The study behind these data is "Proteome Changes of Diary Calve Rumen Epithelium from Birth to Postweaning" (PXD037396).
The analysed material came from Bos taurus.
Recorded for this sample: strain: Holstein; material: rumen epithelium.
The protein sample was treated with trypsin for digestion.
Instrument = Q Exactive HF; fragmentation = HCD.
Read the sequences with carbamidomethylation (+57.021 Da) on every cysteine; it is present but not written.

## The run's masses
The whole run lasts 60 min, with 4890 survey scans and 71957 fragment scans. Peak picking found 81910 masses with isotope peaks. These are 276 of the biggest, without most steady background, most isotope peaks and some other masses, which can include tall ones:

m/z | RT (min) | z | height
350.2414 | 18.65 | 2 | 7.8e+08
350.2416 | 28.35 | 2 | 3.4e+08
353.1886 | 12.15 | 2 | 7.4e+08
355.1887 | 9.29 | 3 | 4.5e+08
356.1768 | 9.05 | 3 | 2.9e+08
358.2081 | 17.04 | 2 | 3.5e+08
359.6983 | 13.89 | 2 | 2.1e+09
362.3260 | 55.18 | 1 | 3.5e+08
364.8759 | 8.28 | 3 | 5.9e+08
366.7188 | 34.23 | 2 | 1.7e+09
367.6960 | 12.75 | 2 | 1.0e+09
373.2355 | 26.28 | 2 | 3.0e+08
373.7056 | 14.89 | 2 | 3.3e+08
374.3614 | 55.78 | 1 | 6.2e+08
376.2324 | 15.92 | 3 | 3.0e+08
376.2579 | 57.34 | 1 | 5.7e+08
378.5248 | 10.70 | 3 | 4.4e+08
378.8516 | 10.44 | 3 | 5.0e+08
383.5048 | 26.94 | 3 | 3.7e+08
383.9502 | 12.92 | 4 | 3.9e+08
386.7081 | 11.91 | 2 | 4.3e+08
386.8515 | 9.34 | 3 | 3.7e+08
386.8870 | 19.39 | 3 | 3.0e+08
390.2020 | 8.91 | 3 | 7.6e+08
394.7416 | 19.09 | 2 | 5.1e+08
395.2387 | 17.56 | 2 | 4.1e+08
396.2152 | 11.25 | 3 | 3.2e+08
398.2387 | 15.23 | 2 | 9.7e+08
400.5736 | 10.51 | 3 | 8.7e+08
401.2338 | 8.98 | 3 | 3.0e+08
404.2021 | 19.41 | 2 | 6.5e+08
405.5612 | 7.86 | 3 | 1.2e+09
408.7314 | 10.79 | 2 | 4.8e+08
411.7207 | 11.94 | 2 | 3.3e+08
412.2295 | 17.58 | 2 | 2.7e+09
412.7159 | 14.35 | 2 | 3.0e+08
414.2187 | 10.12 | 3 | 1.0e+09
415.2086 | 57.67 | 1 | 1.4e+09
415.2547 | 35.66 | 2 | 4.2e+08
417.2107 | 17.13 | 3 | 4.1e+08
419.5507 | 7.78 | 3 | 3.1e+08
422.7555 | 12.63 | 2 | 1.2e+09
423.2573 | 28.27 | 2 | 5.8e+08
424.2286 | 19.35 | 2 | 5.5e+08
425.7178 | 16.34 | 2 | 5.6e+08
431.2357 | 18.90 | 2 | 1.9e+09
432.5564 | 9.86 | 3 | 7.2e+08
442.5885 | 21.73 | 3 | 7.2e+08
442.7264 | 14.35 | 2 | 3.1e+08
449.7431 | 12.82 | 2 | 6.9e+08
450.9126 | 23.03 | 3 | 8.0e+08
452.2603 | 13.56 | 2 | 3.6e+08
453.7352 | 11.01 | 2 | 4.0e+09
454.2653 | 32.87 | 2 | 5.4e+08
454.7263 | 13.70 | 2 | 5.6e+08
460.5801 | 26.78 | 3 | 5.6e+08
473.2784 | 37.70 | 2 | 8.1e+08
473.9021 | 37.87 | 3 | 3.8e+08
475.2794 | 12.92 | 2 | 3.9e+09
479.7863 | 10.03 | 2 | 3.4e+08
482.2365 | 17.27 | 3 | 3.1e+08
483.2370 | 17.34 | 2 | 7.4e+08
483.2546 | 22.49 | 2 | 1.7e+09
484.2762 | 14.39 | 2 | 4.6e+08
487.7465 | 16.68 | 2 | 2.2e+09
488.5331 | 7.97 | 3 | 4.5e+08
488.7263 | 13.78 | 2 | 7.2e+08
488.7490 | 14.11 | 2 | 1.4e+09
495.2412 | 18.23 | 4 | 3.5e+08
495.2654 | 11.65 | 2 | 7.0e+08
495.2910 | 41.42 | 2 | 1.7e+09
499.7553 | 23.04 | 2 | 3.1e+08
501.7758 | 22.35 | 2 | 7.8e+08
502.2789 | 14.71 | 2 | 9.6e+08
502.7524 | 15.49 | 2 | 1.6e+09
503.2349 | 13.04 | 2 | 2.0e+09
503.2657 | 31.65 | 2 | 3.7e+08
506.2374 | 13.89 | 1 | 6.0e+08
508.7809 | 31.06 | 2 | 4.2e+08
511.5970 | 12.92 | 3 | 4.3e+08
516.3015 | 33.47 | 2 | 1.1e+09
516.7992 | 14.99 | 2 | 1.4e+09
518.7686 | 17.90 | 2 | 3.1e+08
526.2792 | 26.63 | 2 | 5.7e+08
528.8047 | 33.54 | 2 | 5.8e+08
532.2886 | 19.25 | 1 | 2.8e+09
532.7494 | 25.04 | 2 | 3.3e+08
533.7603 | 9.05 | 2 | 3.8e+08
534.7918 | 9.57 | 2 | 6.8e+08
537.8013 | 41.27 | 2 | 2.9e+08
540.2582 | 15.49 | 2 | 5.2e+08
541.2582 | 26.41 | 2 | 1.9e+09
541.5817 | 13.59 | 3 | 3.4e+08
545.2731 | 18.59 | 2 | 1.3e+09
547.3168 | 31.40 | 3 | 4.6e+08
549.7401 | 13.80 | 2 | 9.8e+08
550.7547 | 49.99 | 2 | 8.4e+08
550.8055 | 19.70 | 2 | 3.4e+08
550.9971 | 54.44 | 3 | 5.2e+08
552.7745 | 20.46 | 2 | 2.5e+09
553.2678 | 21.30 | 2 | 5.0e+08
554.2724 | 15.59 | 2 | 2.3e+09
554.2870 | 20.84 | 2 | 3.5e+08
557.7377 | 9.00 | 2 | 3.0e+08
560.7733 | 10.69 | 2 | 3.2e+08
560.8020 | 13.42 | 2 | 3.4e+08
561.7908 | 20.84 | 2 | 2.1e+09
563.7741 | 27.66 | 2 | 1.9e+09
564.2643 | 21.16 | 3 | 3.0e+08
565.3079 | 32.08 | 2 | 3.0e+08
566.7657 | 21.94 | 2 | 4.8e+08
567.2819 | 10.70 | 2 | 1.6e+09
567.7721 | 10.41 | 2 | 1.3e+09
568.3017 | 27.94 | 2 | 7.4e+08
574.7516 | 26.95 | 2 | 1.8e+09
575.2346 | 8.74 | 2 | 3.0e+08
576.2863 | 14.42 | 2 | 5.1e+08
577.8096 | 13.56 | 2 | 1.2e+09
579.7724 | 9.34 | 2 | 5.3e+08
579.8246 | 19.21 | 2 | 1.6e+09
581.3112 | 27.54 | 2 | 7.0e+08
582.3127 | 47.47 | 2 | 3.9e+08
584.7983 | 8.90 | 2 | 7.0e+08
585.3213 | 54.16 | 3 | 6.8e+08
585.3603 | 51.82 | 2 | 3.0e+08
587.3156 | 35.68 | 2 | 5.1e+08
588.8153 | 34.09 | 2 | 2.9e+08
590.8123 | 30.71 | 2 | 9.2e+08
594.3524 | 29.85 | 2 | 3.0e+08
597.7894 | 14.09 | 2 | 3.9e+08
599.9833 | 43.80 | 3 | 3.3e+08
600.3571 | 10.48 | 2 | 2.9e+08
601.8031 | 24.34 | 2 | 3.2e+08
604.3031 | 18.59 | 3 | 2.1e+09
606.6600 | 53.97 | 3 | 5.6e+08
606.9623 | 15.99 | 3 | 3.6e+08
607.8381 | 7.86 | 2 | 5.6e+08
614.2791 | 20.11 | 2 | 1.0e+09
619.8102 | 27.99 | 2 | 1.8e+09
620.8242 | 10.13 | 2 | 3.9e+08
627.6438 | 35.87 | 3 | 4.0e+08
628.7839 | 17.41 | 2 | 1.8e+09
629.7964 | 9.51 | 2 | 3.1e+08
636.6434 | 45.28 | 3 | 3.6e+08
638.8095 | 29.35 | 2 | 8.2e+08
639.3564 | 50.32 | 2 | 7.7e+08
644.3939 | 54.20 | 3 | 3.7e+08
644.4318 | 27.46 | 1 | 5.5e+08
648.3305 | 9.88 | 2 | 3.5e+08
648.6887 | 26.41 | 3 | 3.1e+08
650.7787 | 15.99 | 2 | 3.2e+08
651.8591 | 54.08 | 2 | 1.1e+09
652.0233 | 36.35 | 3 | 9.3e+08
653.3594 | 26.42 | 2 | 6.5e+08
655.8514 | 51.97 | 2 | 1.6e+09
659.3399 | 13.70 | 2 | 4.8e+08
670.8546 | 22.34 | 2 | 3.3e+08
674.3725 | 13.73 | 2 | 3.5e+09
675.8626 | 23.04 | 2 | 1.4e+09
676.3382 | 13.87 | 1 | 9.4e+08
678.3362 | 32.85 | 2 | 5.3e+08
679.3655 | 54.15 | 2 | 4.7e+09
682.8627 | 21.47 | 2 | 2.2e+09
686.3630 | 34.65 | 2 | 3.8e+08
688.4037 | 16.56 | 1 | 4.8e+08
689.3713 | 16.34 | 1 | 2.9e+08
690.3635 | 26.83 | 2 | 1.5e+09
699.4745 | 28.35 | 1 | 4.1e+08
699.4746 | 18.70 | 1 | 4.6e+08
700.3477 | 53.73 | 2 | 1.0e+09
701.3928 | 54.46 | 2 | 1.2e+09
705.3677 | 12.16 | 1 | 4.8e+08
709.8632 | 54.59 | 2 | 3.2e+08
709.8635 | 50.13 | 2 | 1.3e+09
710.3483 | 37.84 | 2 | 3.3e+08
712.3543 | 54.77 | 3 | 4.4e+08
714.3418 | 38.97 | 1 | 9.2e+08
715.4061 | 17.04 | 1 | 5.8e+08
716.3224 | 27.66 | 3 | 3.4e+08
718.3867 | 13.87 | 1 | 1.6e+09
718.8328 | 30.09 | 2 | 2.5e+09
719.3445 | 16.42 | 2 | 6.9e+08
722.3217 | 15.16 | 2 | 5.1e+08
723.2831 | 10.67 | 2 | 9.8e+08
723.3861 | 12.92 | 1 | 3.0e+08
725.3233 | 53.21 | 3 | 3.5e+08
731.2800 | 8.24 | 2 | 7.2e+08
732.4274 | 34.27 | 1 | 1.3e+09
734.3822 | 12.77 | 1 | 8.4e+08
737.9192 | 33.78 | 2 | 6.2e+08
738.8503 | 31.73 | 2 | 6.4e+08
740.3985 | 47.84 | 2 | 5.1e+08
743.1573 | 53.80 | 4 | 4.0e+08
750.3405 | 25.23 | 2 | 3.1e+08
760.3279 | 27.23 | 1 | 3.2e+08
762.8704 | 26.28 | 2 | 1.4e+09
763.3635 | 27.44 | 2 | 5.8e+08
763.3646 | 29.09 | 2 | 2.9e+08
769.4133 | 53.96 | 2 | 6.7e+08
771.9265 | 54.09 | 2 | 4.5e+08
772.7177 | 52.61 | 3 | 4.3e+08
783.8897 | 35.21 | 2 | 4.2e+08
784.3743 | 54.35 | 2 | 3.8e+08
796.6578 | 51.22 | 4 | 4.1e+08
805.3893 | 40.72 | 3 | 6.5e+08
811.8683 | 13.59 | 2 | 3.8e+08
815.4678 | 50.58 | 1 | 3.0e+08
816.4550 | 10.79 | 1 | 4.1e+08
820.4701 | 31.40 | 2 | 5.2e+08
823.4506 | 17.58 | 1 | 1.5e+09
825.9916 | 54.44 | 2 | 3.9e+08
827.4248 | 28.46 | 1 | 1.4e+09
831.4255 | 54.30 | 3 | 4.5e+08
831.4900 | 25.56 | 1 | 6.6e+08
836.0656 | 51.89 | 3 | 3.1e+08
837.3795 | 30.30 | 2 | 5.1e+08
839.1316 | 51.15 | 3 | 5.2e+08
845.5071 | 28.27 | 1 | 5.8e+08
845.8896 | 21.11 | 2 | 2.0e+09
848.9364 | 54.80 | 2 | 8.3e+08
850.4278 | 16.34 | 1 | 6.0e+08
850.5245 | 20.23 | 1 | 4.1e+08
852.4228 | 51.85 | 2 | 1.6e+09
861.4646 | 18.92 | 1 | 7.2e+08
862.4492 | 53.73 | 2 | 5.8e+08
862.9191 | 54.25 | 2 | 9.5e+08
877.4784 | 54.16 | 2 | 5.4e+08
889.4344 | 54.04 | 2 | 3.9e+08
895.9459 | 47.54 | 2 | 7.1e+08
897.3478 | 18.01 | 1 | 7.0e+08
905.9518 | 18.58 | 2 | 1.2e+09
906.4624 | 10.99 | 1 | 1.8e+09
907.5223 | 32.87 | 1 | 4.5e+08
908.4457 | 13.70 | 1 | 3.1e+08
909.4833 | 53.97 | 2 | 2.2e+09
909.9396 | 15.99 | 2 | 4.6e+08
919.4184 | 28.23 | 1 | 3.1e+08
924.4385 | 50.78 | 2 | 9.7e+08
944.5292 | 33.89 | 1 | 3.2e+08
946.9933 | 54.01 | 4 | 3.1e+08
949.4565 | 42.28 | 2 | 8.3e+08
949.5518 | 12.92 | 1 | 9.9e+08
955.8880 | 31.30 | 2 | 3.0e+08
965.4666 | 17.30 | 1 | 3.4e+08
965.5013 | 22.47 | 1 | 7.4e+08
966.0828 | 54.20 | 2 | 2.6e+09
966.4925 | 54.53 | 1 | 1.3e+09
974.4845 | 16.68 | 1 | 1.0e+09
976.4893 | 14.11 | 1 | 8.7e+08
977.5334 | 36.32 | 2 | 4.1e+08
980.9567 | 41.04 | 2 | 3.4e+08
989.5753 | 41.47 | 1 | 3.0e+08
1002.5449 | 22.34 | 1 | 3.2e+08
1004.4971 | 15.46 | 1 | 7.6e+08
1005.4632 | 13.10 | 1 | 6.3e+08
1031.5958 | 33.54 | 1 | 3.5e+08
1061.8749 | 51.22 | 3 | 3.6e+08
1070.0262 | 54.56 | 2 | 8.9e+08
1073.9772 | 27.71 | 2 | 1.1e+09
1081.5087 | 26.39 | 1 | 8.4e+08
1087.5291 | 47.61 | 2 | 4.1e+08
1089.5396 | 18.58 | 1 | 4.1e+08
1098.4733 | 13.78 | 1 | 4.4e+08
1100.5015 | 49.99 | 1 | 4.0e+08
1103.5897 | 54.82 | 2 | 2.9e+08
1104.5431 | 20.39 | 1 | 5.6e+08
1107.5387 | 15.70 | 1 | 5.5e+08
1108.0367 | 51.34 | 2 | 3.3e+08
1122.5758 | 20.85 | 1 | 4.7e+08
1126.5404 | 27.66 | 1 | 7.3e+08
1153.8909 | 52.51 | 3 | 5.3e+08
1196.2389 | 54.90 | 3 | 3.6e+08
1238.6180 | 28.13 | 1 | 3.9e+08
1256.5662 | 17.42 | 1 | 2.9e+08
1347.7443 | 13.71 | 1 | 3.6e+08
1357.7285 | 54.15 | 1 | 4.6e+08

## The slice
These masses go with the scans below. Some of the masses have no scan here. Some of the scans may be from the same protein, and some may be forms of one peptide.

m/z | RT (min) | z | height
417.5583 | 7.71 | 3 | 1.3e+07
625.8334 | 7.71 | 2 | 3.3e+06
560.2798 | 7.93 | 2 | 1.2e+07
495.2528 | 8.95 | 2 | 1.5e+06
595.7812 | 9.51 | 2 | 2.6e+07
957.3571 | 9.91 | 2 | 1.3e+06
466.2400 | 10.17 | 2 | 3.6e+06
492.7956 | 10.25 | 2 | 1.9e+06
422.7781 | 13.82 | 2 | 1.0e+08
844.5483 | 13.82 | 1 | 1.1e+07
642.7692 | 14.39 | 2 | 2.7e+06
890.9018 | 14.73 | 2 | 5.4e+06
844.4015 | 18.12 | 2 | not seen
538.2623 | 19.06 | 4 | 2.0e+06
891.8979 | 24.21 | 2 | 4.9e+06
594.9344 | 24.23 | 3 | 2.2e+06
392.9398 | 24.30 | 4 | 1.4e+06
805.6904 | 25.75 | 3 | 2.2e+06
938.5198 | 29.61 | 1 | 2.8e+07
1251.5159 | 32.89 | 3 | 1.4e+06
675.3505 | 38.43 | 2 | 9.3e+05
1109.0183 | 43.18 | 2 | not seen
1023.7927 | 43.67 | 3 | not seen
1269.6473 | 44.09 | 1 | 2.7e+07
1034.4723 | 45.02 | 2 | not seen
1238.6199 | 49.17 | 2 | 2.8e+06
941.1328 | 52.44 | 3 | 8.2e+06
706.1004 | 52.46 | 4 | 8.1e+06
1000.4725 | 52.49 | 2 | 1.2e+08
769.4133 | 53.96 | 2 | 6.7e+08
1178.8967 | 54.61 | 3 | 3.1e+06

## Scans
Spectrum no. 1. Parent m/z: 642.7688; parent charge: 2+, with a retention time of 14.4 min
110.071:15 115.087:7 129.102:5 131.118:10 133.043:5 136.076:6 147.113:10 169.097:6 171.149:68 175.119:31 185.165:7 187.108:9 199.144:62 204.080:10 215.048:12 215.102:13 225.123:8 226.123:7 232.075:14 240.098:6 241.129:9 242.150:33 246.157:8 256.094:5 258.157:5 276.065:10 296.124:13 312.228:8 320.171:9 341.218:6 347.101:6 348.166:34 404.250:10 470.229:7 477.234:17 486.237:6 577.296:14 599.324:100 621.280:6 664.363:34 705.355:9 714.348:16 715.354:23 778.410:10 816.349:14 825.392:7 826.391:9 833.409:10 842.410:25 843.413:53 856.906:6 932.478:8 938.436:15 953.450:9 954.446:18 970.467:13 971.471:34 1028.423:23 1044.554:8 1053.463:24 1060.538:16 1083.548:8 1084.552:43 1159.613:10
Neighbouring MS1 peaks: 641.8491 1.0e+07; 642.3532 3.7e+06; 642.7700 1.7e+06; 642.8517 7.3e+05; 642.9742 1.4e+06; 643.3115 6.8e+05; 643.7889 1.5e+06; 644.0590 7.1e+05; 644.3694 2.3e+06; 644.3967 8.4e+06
Peptide: ACDCNPYGTVK, fairly high
Fragment ions:
y1	147.113
y4	404.250
y6	664.363
y7	778.410
y8	938.436
y9	1053.463
b2	232.075
b3	347.101
y1-H2O	129.102
a2	204.080
imm C(cam)	133.043
imm Y	136.076
Looks chimeric with: VDACGQHVQVQQSESVR/3 at m/z 642.97, with y1 175.119, b2 215.102, y5 577.296, y6 705.355, y7 833.409, y8 932.478, y9 1060.538, y10 1159.613

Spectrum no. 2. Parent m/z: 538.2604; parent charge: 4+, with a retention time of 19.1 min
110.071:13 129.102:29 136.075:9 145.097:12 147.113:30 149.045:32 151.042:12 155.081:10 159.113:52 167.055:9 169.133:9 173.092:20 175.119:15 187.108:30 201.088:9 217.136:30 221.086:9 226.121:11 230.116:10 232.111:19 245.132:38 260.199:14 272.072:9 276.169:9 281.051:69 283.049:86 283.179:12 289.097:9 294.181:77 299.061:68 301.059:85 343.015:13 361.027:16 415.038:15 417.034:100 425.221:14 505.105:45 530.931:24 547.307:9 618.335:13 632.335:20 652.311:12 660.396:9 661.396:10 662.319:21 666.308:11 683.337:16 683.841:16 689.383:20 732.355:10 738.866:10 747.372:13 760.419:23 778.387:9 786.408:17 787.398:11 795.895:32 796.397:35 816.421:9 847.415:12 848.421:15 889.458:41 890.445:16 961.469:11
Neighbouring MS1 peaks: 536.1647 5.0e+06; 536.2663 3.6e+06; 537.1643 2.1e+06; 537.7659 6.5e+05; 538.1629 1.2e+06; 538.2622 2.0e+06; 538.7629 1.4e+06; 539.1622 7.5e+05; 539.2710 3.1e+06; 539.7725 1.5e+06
Peptide: ATQCVPQEEIRDDNPHLK, fairly high
Fragment ions:
y1	147.113
y2	260.199
y11²⁺	683.337
y12²⁺	747.372
y13²⁺	795.895
y13³⁺	530.931
b2	173.092
y1-H2O	129.102
y12-NH3²⁺	738.866
b2-H2O	155.081
a2	145.097
imm H	110.071
y11²⁺ iso1	683.841
y13²⁺ iso1	796.397

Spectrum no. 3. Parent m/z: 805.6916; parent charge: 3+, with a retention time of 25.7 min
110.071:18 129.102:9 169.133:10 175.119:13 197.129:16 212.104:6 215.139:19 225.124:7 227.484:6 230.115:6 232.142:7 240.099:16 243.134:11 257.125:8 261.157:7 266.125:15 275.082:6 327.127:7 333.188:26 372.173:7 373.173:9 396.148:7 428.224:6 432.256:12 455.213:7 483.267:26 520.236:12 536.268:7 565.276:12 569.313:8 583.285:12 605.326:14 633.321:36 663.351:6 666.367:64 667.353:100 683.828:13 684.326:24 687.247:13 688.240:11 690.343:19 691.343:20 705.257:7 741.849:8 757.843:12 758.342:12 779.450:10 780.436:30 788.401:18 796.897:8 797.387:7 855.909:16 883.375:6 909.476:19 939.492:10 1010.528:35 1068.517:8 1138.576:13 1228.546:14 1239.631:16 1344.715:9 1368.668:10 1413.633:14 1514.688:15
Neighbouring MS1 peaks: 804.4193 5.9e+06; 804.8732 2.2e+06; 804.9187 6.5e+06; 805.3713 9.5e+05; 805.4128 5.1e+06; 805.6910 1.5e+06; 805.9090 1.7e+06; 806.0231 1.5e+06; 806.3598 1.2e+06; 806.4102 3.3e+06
Peptide: QQSSCNPVTGQCECLPHVTGR, high
Fragment ions:
y1	175.119
y2	232.142
y3	333.188
y4	432.256
y5	569.313
y6	666.367
y7	779.450
y8	939.492
y9	1068.517
y10	1228.546
y12	1413.633
y13	1514.688
y13²⁺	757.843
y15²⁺	855.909
b2	257.125
b6	705.257
b2-NH3	240.099
b3-NH3	327.127
b6-H2O	687.247
b6-NH3	688.240
b8-H2O	883.375
imm H	110.071
y13²⁺ iso1	758.342

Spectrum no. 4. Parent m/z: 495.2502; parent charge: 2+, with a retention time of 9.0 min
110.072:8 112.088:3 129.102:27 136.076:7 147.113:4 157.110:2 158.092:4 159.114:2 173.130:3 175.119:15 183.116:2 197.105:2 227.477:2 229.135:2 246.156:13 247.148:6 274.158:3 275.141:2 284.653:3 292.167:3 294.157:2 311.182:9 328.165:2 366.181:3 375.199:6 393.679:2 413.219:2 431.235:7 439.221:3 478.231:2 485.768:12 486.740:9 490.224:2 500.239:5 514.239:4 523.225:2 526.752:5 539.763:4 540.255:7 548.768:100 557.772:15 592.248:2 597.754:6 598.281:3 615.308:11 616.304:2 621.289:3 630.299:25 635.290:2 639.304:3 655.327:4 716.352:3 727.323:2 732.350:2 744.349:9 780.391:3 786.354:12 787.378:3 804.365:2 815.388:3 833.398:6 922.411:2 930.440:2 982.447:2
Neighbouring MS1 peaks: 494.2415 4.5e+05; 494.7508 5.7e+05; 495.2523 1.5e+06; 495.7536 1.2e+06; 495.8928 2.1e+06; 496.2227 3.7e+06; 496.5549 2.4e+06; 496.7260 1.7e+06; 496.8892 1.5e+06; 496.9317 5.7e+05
Peptide: RTLEDEAR, fairly high
Fragment ions:
y1	175.119
y2	246.156
y3	375.199
y4	490.224
y6	732.350
y7	833.398
b5	615.308
b6	744.349
b7	815.388
y1-H2O	157.110
y1-NH3	158.092
b5-NH3	598.281
b6-NH3	727.323
a6	716.352
p-NH3²⁺	486.740
imm R-NH3	112.088

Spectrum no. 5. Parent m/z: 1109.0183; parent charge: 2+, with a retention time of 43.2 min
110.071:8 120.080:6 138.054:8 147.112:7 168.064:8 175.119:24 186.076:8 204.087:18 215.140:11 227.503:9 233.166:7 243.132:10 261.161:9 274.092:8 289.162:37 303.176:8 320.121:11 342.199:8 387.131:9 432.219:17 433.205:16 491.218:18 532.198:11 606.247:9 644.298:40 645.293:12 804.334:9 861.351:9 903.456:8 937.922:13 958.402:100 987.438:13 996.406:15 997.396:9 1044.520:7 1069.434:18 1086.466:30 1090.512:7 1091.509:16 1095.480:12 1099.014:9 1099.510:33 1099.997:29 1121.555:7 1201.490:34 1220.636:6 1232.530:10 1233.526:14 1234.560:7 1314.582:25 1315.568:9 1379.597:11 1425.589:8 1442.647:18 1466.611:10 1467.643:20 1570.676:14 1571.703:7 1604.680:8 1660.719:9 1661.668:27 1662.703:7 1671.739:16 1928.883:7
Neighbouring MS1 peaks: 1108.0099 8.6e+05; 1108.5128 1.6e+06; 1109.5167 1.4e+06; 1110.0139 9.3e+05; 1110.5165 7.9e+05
Peptide: IFGDLTQQLDQPGCPDEQR, high
Fragment ions:
y1	175.119
y2	303.176
y3	432.219
y5	644.298
y6	804.334
y7	861.351
y8	958.402
y9	1086.466
y10	1201.490
y11	1314.582
y12	1442.647
y13	1570.676
y14	1671.739
b2	261.161
b4	433.205
b8	903.456
y9-NH3	1069.434
y12-NH3	1425.589
a2	233.166
p-H2O²⁺	1099.997
internal-LT	215.140
internal-FGD	320.121
imm F	120.080
Looks chimeric with: EIVNVGHSFHVNFEDSDNR/2 at m/z 1108.02, with b2 243.132, y2 289.162, b3 342.199, y4 491.218, y5 606.247, y8 996.406, y10 1232.530, y11 1379.597

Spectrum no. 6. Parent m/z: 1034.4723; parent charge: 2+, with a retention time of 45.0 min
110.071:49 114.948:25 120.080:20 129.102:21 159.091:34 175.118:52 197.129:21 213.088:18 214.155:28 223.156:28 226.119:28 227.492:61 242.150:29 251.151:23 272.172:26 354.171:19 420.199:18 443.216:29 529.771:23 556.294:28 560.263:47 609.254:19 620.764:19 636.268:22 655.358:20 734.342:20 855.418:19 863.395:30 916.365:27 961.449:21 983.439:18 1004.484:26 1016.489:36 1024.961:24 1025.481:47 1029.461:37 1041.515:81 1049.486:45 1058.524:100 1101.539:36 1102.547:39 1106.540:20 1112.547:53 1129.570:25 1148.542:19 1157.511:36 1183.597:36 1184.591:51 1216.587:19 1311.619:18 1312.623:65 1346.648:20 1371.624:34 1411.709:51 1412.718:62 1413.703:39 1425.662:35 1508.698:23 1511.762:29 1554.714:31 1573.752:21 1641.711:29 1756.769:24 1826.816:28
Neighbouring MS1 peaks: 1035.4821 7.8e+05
Peptide: QIANSEGGYVWQVTDMNR, fairly high
Fragment ions:
y1	175.118
y3	420.199
y5	636.268
y7	863.395
y8	1049.486
y9	1148.542
y10	1311.619
y12	1425.662
y13	1554.714
y14	1641.711
y16	1826.816
b2	242.150
y17-H2O²⁺	961.449
a2	214.155
p-H2O²⁺	1025.481
imm W	159.091

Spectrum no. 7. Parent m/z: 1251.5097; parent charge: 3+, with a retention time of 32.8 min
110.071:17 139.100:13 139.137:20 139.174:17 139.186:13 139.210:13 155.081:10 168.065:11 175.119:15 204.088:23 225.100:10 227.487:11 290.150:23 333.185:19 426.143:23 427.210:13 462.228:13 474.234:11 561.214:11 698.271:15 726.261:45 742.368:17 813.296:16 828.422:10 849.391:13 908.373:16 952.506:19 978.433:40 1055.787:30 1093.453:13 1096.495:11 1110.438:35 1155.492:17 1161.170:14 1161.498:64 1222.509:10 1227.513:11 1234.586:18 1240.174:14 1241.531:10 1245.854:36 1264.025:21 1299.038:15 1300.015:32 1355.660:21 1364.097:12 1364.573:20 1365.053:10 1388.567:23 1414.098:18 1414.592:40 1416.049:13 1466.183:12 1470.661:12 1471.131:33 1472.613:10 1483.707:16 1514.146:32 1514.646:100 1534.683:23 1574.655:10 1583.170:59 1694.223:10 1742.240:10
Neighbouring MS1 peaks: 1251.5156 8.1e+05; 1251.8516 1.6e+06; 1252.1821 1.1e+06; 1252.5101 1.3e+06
Peptide: CQ(-nh3)PGYHSLTEAGCRPCSCNPSGSIDECNIETGR, very low
Fragment ions:
y1	175.119
y3	333.185
y4	462.228
y7	849.391
y8	978.433
y9	1093.453
y14	1534.683
y23²⁺	1299.038
y25²⁺	1414.098
y27²⁺	1514.146
b4	426.143
b6	726.261
b7	813.296
b11	1227.513
b8-H2O	908.373
a6	698.271
p-NH3³⁺	1245.854
imm H	110.071
y25²⁺ iso1	1414.592
y27²⁺ iso1	1514.646

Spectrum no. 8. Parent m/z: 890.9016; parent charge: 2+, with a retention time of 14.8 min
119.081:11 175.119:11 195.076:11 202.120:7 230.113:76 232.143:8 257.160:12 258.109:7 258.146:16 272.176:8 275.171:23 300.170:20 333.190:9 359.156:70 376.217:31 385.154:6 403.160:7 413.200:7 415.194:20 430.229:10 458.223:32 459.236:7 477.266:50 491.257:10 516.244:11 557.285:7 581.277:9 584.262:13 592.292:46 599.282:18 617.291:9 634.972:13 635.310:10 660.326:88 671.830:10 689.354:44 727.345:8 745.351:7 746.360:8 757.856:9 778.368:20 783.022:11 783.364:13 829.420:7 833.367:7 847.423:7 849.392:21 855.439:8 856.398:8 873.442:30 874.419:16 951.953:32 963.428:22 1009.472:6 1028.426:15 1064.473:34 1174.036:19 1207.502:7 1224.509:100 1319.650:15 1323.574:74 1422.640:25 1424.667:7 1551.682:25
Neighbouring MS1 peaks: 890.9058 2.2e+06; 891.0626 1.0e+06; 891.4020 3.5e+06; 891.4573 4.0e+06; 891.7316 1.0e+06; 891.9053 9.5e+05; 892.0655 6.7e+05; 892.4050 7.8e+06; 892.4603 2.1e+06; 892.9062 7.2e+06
Peptide: TQEVVCTNCPTGTTGR, high
Fragment ions:
y1	175.119
y2	232.143
y3	333.190
y5	491.257
y7	689.354
y8	849.392
y9	963.428
y10	1064.473
y11	1224.509
y12	1323.574
y13	1422.640
y14	1551.682
b2	230.113
b3	359.156
b4	458.223
b5	557.285
a2	202.120
a4	430.229
internal-QE	258.109

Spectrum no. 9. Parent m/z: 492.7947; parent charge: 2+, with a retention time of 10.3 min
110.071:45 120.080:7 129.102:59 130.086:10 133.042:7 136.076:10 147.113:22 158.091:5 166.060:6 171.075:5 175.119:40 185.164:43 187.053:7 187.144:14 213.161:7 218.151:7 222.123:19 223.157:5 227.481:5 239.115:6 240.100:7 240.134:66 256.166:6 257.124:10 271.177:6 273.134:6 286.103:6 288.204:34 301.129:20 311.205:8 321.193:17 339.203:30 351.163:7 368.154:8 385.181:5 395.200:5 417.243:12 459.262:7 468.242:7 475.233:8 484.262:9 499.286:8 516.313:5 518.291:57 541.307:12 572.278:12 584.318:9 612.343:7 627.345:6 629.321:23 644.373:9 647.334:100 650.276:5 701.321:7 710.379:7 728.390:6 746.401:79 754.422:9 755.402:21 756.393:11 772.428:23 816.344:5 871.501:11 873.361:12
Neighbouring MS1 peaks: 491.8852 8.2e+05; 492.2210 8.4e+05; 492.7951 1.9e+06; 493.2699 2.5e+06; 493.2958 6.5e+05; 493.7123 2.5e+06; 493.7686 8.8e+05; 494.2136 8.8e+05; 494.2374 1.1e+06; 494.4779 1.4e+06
Peptide: IVQQQQLK, high
Fragment ions:
y1	147.113
y4	516.313
y5	644.373
y6	772.428
y7	871.501
b2	213.161
y1-H2O	129.102
y1-NH3	130.086
y4-NH3	499.286
y5-NH3	627.345
y6-NH3	755.402
a2	185.164

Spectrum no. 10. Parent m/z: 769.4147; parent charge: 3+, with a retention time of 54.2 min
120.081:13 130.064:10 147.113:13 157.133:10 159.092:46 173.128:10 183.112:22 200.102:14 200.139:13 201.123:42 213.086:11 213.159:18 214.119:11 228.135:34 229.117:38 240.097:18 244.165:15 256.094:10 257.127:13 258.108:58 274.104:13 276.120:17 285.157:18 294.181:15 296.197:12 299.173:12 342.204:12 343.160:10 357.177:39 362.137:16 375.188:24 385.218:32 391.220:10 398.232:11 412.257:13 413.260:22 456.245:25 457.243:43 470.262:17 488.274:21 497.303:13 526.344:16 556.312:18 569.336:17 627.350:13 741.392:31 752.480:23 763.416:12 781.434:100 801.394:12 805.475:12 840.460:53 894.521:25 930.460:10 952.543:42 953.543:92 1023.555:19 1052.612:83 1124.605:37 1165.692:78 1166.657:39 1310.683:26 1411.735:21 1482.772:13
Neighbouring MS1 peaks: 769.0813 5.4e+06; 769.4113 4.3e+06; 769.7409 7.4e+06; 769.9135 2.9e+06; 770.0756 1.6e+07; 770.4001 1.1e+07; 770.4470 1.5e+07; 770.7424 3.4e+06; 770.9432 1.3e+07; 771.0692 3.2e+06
Peptide: not identified

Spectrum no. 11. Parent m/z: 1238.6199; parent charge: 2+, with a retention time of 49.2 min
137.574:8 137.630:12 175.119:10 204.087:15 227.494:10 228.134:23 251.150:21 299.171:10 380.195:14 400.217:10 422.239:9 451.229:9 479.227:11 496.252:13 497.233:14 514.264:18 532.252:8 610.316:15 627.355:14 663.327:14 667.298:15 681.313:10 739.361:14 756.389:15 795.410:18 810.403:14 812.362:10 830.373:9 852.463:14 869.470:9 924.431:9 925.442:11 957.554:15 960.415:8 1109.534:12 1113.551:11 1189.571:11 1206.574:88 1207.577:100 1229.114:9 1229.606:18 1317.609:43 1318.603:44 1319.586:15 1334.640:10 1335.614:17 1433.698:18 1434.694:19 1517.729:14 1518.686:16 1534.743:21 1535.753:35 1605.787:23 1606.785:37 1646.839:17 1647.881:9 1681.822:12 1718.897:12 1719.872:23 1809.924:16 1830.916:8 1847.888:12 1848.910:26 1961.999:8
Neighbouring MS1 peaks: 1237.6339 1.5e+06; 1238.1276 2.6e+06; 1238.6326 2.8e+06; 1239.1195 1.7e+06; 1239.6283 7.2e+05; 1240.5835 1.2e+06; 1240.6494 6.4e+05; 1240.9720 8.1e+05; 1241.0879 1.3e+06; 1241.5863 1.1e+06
Peptide: LHEATDYPWRPTLTPFEFQK, fairly high
Fragment ions:
y3	422.239
y6	795.410
y13	1646.839
y14	1809.924
y18²⁺	1113.551
b2	251.150
b3	380.195
b4	451.229
b6	667.298
b7	830.373
b14	1681.822
y5-NH3	681.313
b7-H2O	812.362
p-H2O²⁺	1229.606

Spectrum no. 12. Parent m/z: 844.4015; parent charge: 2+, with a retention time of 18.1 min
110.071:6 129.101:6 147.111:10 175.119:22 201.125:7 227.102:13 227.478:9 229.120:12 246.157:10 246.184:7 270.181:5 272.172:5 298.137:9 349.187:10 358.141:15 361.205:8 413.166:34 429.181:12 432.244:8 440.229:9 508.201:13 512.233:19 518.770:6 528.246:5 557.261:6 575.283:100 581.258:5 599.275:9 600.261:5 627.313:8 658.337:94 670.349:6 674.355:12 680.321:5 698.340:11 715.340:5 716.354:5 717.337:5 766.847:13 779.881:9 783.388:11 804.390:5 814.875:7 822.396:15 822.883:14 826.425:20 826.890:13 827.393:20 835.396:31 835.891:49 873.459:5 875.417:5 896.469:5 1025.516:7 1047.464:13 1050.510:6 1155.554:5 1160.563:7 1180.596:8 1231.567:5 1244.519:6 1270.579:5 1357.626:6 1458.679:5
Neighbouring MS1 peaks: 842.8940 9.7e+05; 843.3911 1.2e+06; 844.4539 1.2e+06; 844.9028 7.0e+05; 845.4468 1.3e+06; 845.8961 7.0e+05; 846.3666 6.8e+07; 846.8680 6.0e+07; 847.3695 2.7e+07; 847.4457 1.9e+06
Peptide: EAQQALGN(deam)AAADATEAR, high
Fragment ions:
y1	175.119
y2	246.157
y8	804.390
y9	875.417
y11	1047.464
y12	1160.563
y13	1231.567
y14²⁺	680.321
y16²⁺	779.881
b5	528.246
b7	698.340
y7-H2O	715.340
a7	670.349
p-H2O²⁺	835.396
p-NH3²⁺	835.891

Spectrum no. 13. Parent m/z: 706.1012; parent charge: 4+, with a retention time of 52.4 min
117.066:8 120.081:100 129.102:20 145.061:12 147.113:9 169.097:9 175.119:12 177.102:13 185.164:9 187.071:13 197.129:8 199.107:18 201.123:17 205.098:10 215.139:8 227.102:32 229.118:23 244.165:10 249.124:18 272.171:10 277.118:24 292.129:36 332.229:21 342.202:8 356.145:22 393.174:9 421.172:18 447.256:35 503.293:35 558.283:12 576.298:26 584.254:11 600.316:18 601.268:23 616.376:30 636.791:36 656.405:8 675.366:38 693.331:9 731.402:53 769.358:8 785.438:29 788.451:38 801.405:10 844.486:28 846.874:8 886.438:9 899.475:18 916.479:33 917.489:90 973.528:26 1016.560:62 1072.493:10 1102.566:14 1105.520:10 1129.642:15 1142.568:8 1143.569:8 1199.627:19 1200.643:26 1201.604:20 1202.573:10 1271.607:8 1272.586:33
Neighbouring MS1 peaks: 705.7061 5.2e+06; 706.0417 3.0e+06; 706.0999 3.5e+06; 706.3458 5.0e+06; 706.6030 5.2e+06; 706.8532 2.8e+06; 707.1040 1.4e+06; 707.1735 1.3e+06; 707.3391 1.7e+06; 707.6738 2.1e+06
Peptide: SGFEPASLKEEMGEEAIVELVEN(deam)GKK, fairly high
Fragment ions:
y1	147.113
y3	332.229
y4	447.256
y5	576.298
y6	675.366
y7	788.451
y9	1016.560
y10	1129.642
b2	145.061
b3	292.129
b4	421.172
b16²⁺	846.874
y1-H2O	129.102
y5-H2O	558.283
a2	117.066
a4	393.174
internal-PA	169.097
internal-GF-CO	177.102
internal-GE	187.071
internal-EP-CO	199.107
internal-SL	201.123
internal-GF	205.098
internal-EP	227.102
internal-VE	229.118
internal-FE-CO	249.124
internal-FE	277.118
internal-IVE	342.202
imm F	120.081

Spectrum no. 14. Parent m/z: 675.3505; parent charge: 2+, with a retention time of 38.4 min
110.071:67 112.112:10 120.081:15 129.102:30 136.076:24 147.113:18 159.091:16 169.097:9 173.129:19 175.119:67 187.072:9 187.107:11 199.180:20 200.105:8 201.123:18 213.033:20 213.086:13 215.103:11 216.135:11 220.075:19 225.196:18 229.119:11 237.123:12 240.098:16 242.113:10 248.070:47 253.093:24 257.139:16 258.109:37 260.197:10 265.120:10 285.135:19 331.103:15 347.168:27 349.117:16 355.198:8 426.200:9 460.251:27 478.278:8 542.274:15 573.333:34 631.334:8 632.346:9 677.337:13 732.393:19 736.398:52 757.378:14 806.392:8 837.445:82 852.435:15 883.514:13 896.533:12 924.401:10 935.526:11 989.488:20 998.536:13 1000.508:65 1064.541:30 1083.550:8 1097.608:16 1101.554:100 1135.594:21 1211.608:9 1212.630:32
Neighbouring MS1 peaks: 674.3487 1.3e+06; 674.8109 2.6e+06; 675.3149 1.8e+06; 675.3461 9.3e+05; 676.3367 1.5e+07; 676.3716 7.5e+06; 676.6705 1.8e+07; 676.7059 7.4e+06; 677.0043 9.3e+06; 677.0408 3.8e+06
Peptide: HDVDALLWQPR, high
Fragment ions:
y1	175.119
y7	883.514
y8	998.536
y9	1097.608
y10	1212.630
b2	253.093
imm H	110.071
imm W	159.091
Looks chimeric with: SCTYTYLLGDR/2 at m/z 674.81, with b2 248.070, y3 347.168, b3 349.117, y4 460.251, y5 573.333, y6 736.398, y7 837.445, y8 1000.508, y9 1101.554

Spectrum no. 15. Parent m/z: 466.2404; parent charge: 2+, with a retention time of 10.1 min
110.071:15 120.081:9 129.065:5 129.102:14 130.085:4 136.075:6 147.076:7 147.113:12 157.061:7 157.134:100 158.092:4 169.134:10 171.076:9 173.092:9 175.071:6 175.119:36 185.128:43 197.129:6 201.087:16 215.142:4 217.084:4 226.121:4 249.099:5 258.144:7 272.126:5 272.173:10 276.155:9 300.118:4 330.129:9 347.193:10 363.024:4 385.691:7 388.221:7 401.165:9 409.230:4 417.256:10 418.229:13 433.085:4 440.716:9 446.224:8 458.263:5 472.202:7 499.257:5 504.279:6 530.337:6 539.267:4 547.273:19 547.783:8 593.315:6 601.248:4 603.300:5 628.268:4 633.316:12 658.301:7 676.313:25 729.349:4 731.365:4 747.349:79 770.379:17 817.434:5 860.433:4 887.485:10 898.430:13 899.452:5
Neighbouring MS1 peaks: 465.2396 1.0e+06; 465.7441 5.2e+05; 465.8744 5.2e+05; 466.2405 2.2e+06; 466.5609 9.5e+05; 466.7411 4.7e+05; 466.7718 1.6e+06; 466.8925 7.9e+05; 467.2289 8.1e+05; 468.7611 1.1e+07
Peptide: ALAEEAAEK, high
Fragment ions:
y1	147.113
y2	276.155
y3	347.193
y4	418.229
y5	547.273
y6	676.313
y7	747.349
y8	860.433
b2	185.128
y1-H2O	129.102
y1-NH3	130.085
y2-H2O	258.144
y6-H2O	658.301
a2	157.134
internal-AE-CO	173.092
internal-AE	201.087
internal-EAA	272.126
internal-AEE	330.129
internal-AEEA	401.165

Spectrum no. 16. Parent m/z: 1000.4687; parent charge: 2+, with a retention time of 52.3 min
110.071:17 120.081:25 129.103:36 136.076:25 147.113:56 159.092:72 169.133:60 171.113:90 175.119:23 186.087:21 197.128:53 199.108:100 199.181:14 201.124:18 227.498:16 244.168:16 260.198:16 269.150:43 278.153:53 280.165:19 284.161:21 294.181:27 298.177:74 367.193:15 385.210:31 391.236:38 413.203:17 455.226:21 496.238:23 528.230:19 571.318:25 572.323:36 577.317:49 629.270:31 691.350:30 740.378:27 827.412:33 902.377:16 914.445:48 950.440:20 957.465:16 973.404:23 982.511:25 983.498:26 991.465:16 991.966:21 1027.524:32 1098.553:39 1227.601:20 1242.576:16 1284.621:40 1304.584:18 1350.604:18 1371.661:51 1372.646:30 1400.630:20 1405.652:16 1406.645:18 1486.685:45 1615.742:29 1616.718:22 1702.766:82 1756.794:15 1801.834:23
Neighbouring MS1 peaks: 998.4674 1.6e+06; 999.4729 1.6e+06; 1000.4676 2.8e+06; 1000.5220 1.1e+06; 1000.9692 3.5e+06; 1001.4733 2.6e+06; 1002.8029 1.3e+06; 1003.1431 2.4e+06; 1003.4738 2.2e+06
Peptide: TPVSEDSGEALSSYWLMK, high
Fragment ions:
y1	147.113
y2	278.153
y3	391.236
y4	577.317
y5	740.378
y6	827.412
y7	914.445
y8	1027.524
y9	1098.553
y10	1227.601
y11	1284.621
y12	1371.661
y13	1486.685
y14	1615.742
y15	1702.766
y16	1801.834
b2	199.108
b3	298.177
b4	385.210
b6	629.270
b9	902.377
b10	973.404
y1-H2O	129.103
b3-H2O	280.165
b4-H2O	367.193
b5-H2O	496.238
a2	171.113
p-H2O²⁺	991.465
p-NH3²⁺	991.966
internal-PV-CO	169.133
internal-PV	197.128
internal-LS	201.124
internal-PVS	284.161
internal-PVSE	413.203
internal-PVSED	528.230
imm Y	136.076
imm W	159.092

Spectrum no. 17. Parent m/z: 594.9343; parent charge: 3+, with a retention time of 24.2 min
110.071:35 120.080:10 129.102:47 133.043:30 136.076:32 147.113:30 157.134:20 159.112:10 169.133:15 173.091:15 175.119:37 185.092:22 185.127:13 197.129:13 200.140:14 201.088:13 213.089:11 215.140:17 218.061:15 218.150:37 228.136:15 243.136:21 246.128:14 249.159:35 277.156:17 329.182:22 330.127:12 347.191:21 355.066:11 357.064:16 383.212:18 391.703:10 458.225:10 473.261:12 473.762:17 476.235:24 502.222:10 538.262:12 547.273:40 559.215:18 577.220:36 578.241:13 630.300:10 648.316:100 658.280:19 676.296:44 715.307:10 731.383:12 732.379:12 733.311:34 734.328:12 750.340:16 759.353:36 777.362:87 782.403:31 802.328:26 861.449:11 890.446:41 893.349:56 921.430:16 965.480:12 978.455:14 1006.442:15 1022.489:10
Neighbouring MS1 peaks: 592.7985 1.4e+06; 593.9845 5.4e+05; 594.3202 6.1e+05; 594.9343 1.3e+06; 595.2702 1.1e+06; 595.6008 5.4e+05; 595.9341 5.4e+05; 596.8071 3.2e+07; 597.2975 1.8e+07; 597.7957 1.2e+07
Peptide: KMDDSVGCLETAEEAK, high
Fragment ions:
y1	147.113
y2	218.150
y3	347.191
y4	476.235
y5	547.273
y6	648.316
y7	777.362
y8	890.446
b6	676.296
b7	733.311
b8	893.349
b9	1006.442
y1-H2O	129.102
y2-H2O	200.140
y3-H2O	329.182
y4-H2O	458.225
y7-H2O	759.353
b5-H2O	559.215
b6-H2O	658.280
b7-H2O	715.307
internal-TA	173.091
internal-AE	201.088
internal-GC	218.061
internal-AEE	330.127
imm C(cam)	133.043

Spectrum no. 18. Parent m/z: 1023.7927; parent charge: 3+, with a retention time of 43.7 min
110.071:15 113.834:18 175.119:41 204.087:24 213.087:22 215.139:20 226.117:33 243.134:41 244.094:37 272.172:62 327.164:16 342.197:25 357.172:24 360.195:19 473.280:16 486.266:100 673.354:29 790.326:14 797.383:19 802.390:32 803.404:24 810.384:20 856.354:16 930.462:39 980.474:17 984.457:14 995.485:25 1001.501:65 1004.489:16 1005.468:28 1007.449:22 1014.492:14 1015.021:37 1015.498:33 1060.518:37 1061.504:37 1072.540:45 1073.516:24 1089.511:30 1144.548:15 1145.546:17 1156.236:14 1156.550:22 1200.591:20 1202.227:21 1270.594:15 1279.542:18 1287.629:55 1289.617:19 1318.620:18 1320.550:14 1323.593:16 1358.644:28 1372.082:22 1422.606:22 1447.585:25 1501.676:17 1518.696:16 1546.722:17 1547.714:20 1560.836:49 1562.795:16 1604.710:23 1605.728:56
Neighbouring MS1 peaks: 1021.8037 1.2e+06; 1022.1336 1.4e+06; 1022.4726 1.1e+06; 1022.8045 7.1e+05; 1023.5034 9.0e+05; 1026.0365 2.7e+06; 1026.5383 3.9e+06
Peptide: KKQEDADQDMMMAGMASQAAQEAEINAR picked at isotope +1, high
Fragment ions:
y1	175.119
y3	360.195
y4	473.280
y6	673.354
y7	802.390
y8	930.462
y9	1001.501
y10	1072.540
y11	1200.591
y12	1287.629
y13	1358.644
y15	1546.722
b11	1320.550
b14²⁺	790.326
y9-NH3	984.457
y12-NH3	1270.594
b7-H2O	797.383
y15 iso1	1547.714

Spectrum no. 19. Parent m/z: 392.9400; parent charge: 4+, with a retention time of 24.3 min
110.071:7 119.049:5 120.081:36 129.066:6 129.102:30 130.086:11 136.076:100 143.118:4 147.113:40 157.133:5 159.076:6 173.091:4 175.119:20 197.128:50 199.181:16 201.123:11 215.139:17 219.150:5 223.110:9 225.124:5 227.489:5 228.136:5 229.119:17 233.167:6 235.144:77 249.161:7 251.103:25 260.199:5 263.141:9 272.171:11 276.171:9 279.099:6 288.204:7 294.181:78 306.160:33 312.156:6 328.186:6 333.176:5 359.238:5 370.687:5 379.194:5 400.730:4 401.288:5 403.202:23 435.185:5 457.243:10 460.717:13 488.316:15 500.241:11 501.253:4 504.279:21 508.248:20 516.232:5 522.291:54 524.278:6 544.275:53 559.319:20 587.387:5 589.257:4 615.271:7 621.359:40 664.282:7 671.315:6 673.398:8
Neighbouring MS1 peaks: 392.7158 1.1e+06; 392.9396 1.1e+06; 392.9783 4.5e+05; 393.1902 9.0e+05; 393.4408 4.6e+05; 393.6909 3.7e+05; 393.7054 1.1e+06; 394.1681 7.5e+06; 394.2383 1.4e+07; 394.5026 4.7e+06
Peptide: LKDYEDLRDDMR, fairly high
Fragment ions:
y1	175.119
y2	306.160
y6²⁺	403.202
y7²⁺	460.717
y10²⁺	664.282
y8-H2O²⁺	516.232
imm Y	136.076

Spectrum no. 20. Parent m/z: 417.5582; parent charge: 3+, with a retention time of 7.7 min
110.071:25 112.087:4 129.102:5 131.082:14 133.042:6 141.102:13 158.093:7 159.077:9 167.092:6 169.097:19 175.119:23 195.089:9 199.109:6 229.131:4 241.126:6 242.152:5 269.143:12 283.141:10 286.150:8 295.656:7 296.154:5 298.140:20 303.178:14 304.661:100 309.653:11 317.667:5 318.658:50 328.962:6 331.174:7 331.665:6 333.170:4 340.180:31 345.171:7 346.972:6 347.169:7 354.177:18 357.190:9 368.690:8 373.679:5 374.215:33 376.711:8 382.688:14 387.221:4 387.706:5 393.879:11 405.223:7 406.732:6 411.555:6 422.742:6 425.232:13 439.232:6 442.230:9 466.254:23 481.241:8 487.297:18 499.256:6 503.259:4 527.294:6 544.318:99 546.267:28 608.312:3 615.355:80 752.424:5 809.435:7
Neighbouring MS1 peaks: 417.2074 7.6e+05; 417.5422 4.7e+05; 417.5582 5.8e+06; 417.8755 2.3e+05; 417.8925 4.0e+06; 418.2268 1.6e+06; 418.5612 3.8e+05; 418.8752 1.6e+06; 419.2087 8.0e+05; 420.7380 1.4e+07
Peptide: RKATDAAYQAR, high
Fragment ions:
y1	175.119
y3	374.215
y4²⁺	269.143
y5	608.312
y5²⁺	304.661
y6²⁺	340.180
b8²⁺	439.232
b9²⁺	503.259
y1-NH3	158.093
y2-NH3	229.131
y3-NH3	357.190
y6-NH3²⁺	331.665
p-H2O³⁺	411.555
imm R-NH3	112.087

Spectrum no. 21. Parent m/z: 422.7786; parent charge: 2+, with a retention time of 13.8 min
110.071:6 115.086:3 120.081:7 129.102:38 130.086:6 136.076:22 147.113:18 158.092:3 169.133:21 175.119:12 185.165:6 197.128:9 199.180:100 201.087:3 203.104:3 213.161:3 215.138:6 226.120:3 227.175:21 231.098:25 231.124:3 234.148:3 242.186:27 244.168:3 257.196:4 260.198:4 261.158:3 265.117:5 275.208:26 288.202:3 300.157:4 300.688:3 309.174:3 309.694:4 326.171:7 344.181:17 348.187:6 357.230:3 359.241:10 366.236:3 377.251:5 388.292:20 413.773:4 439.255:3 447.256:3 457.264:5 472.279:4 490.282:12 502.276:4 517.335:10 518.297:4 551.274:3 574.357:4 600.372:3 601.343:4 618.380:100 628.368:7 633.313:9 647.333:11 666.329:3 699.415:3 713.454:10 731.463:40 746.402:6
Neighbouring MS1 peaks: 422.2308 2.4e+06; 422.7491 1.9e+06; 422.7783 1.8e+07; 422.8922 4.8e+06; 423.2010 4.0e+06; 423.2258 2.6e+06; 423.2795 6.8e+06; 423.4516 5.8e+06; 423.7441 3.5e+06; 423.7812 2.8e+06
Peptide: LLTELKK, fairly high
Fragment ions:
y1	147.113
y2	275.208
y3	388.292
y4	517.335
y5	618.380
y5²⁺	309.694
y6	731.463
y6²⁺	366.236
b2	227.175
b4	457.264
y1-H2O	129.102
y1-NH3	130.086
y2-H2O	257.196
y5-H2O	600.372
y5-H2O²⁺	300.688
y6-H2O	713.454
y6-H2O²⁺	357.230
b4-H2O	439.255
a2	199.180
p-H2O²⁺	413.773
internal-LT-H2O	197.128
internal-TE-CO	203.104
internal-LT	215.138
internal-TE	231.098
internal-LK	242.186
internal-LTE-H2O	326.171
internal-LTE	344.181
internal-TELK	472.279

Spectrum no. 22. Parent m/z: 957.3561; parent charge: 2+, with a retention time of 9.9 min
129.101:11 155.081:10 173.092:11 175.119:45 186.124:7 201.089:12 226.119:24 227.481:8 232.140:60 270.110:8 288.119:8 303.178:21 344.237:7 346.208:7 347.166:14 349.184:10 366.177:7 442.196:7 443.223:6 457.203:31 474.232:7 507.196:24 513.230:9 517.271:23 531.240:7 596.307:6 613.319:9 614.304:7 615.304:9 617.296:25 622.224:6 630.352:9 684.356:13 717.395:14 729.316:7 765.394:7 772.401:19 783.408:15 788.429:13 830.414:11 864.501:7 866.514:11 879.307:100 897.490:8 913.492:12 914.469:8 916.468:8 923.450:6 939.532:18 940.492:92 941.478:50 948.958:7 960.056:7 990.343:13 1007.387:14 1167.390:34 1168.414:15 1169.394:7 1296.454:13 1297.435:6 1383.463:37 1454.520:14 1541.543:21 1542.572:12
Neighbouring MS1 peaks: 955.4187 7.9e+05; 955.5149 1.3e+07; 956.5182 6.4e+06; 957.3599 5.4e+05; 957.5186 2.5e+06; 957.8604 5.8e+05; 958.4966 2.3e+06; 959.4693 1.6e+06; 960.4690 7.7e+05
Peptide: ATAESASECQPCDCN(deam)GR, high
Fragment ions:
y1	175.119
y2	232.140
y3	347.166
y4	507.196
y5	622.224
y7	879.307
y8	1007.387
y9	1167.390
y10	1296.454
y11	1383.463
y12	1454.520
y13	1541.543
b2	173.092
b6	531.240
y8-NH3	990.343
b2-H2O	155.081
b3-H2O	226.119
b5-H2O	442.196
b6-H2O	513.230
b8-H2O	729.316
internal-AE	201.089
internal-AES-H2O	270.110
internal-AES	288.119

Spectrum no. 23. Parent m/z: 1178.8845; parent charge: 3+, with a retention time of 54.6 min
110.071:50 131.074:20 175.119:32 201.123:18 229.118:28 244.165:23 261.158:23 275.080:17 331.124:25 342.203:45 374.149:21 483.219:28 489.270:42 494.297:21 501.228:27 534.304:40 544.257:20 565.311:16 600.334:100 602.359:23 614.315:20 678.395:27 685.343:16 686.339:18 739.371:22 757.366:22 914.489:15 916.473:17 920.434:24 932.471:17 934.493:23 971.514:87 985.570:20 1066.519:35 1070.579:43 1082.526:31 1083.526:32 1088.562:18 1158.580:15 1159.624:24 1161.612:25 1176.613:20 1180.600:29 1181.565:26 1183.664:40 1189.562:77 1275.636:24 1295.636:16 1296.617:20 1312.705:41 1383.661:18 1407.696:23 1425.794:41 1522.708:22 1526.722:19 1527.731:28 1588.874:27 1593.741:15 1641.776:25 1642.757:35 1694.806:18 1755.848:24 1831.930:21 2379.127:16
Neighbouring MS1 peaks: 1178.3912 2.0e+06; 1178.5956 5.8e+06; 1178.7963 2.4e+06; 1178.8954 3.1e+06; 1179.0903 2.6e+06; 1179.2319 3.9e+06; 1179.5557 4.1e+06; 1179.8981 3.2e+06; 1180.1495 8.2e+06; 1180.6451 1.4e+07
Peptide: SAGDLGIAVCNVPAASVEETADSTMCHILNLYR, fairly high
Fragment ions:
y1	175.119
y4	565.311
y5	678.395
y8	1088.562
y11	1407.696
y12	1522.708
y13	1593.741
y14	1694.806
y21²⁺	1189.562
b4	331.124
b6	501.228
b7	614.315
b8	685.343
b6-H2O	483.219
internal-VCN	374.149
imm H	110.071
Looks chimeric with: DIIFLLDGSSNVGETNFPYVR/2 at m/z 1178.59, with b2 229.118, b3 342.203, b4 489.270, y4 534.304, b5 602.359, y9 1082.526, y11 1295.636, y14 1526.722

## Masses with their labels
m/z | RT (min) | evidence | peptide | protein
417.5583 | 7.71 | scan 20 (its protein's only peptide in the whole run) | RKATDAAYQAR | BRD8 (rests on one peptide)
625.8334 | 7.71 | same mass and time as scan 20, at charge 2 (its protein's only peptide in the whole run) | RKATDAAYQAR | BRD8 (rests on one peptide)
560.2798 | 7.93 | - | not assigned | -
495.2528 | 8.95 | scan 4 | RTLEDEAR | MYH9
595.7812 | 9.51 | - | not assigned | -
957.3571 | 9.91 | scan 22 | ATAESASECQPCDCN(deam)GR | LAMC1
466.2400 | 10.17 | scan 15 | ALAEEAAEK | LAMC1
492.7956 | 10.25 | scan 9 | IVQQQQLK | MRI1
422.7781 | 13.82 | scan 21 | LLTELKK | -
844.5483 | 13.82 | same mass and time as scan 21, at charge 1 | LLTELKK | -
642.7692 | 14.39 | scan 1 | ACDCNPYGTVK | LAMC1
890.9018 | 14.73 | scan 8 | TQEVVCTNCPTGTTGR | LAMC1
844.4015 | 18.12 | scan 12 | EAQQALGN(deam)AAADATEAR | LAMC1
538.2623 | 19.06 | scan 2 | ATQCVPQEEIRDDNPHLK | GRPEL1
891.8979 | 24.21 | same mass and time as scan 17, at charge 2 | KMDDSVGCLETAEEAK | MYH9
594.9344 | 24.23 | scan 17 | KMDDSVGCLETAEEAK | MYH9
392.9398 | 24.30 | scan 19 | LKDYEDLRDDMR | LAMC1
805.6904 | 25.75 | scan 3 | QQSSCNPVTGQCECLPHVTGR | LAMC1
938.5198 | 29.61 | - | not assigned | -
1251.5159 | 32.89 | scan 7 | CQ(-nh3)PGYHSLTEAGCRPCSCNPSGSIDECNIETGR (only a guess) | LAMC1, if the peptide is right
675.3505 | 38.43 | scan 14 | HDVDALLWQPR | NUDCD1
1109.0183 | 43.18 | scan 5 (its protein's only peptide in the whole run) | IFGDLTQQLDQPGCPDEQR | BIN3 (rests on one peptide)
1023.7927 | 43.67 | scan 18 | KKQEDADQDMMMAGMASQAAQEAEINAR picked at isotope +1 | LAMC1
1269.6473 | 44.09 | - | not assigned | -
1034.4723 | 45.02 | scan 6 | QIANSEGGYVWQVTDMNR | RO60
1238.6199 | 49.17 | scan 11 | LHEATDYPWRPTLTPFEFQK | LAMC1
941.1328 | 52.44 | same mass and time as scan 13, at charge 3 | SGFEPASLKEEMGEEAIVELVEN(deam)GKK | MYH9
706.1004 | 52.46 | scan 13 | SGFEPASLKEEMGEEAIVELVEN(deam)GKK | MYH9
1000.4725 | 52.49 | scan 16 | TPVSEDSGEALSSYWLMK | THYN1
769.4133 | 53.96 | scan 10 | not assigned | -
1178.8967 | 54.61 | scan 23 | SAGDLGIAVCNVPAASVEETADSTMCHILNLYR | CTBP1

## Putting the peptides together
- Scans 1, 3, 8, 11, 12, 15, 18, 19 and 22: 9 peptides of Laminin subunit gamma-1 (LAMC1, F1MD77). These scans cover residues 330-346, 626-645, 786-801, 882-913, 1303-1314, 1346-1354, 1406-1422 and 1476-1503 of its 1608 residues. Scan 7 may belong here too.
- Scans 4, 13 and 17: 3 peptides of Myosin-9 (MYH9, F1MQ37). These scans cover residues 39-64, 1174-1181 and 1372-1387 of its 1965 residues.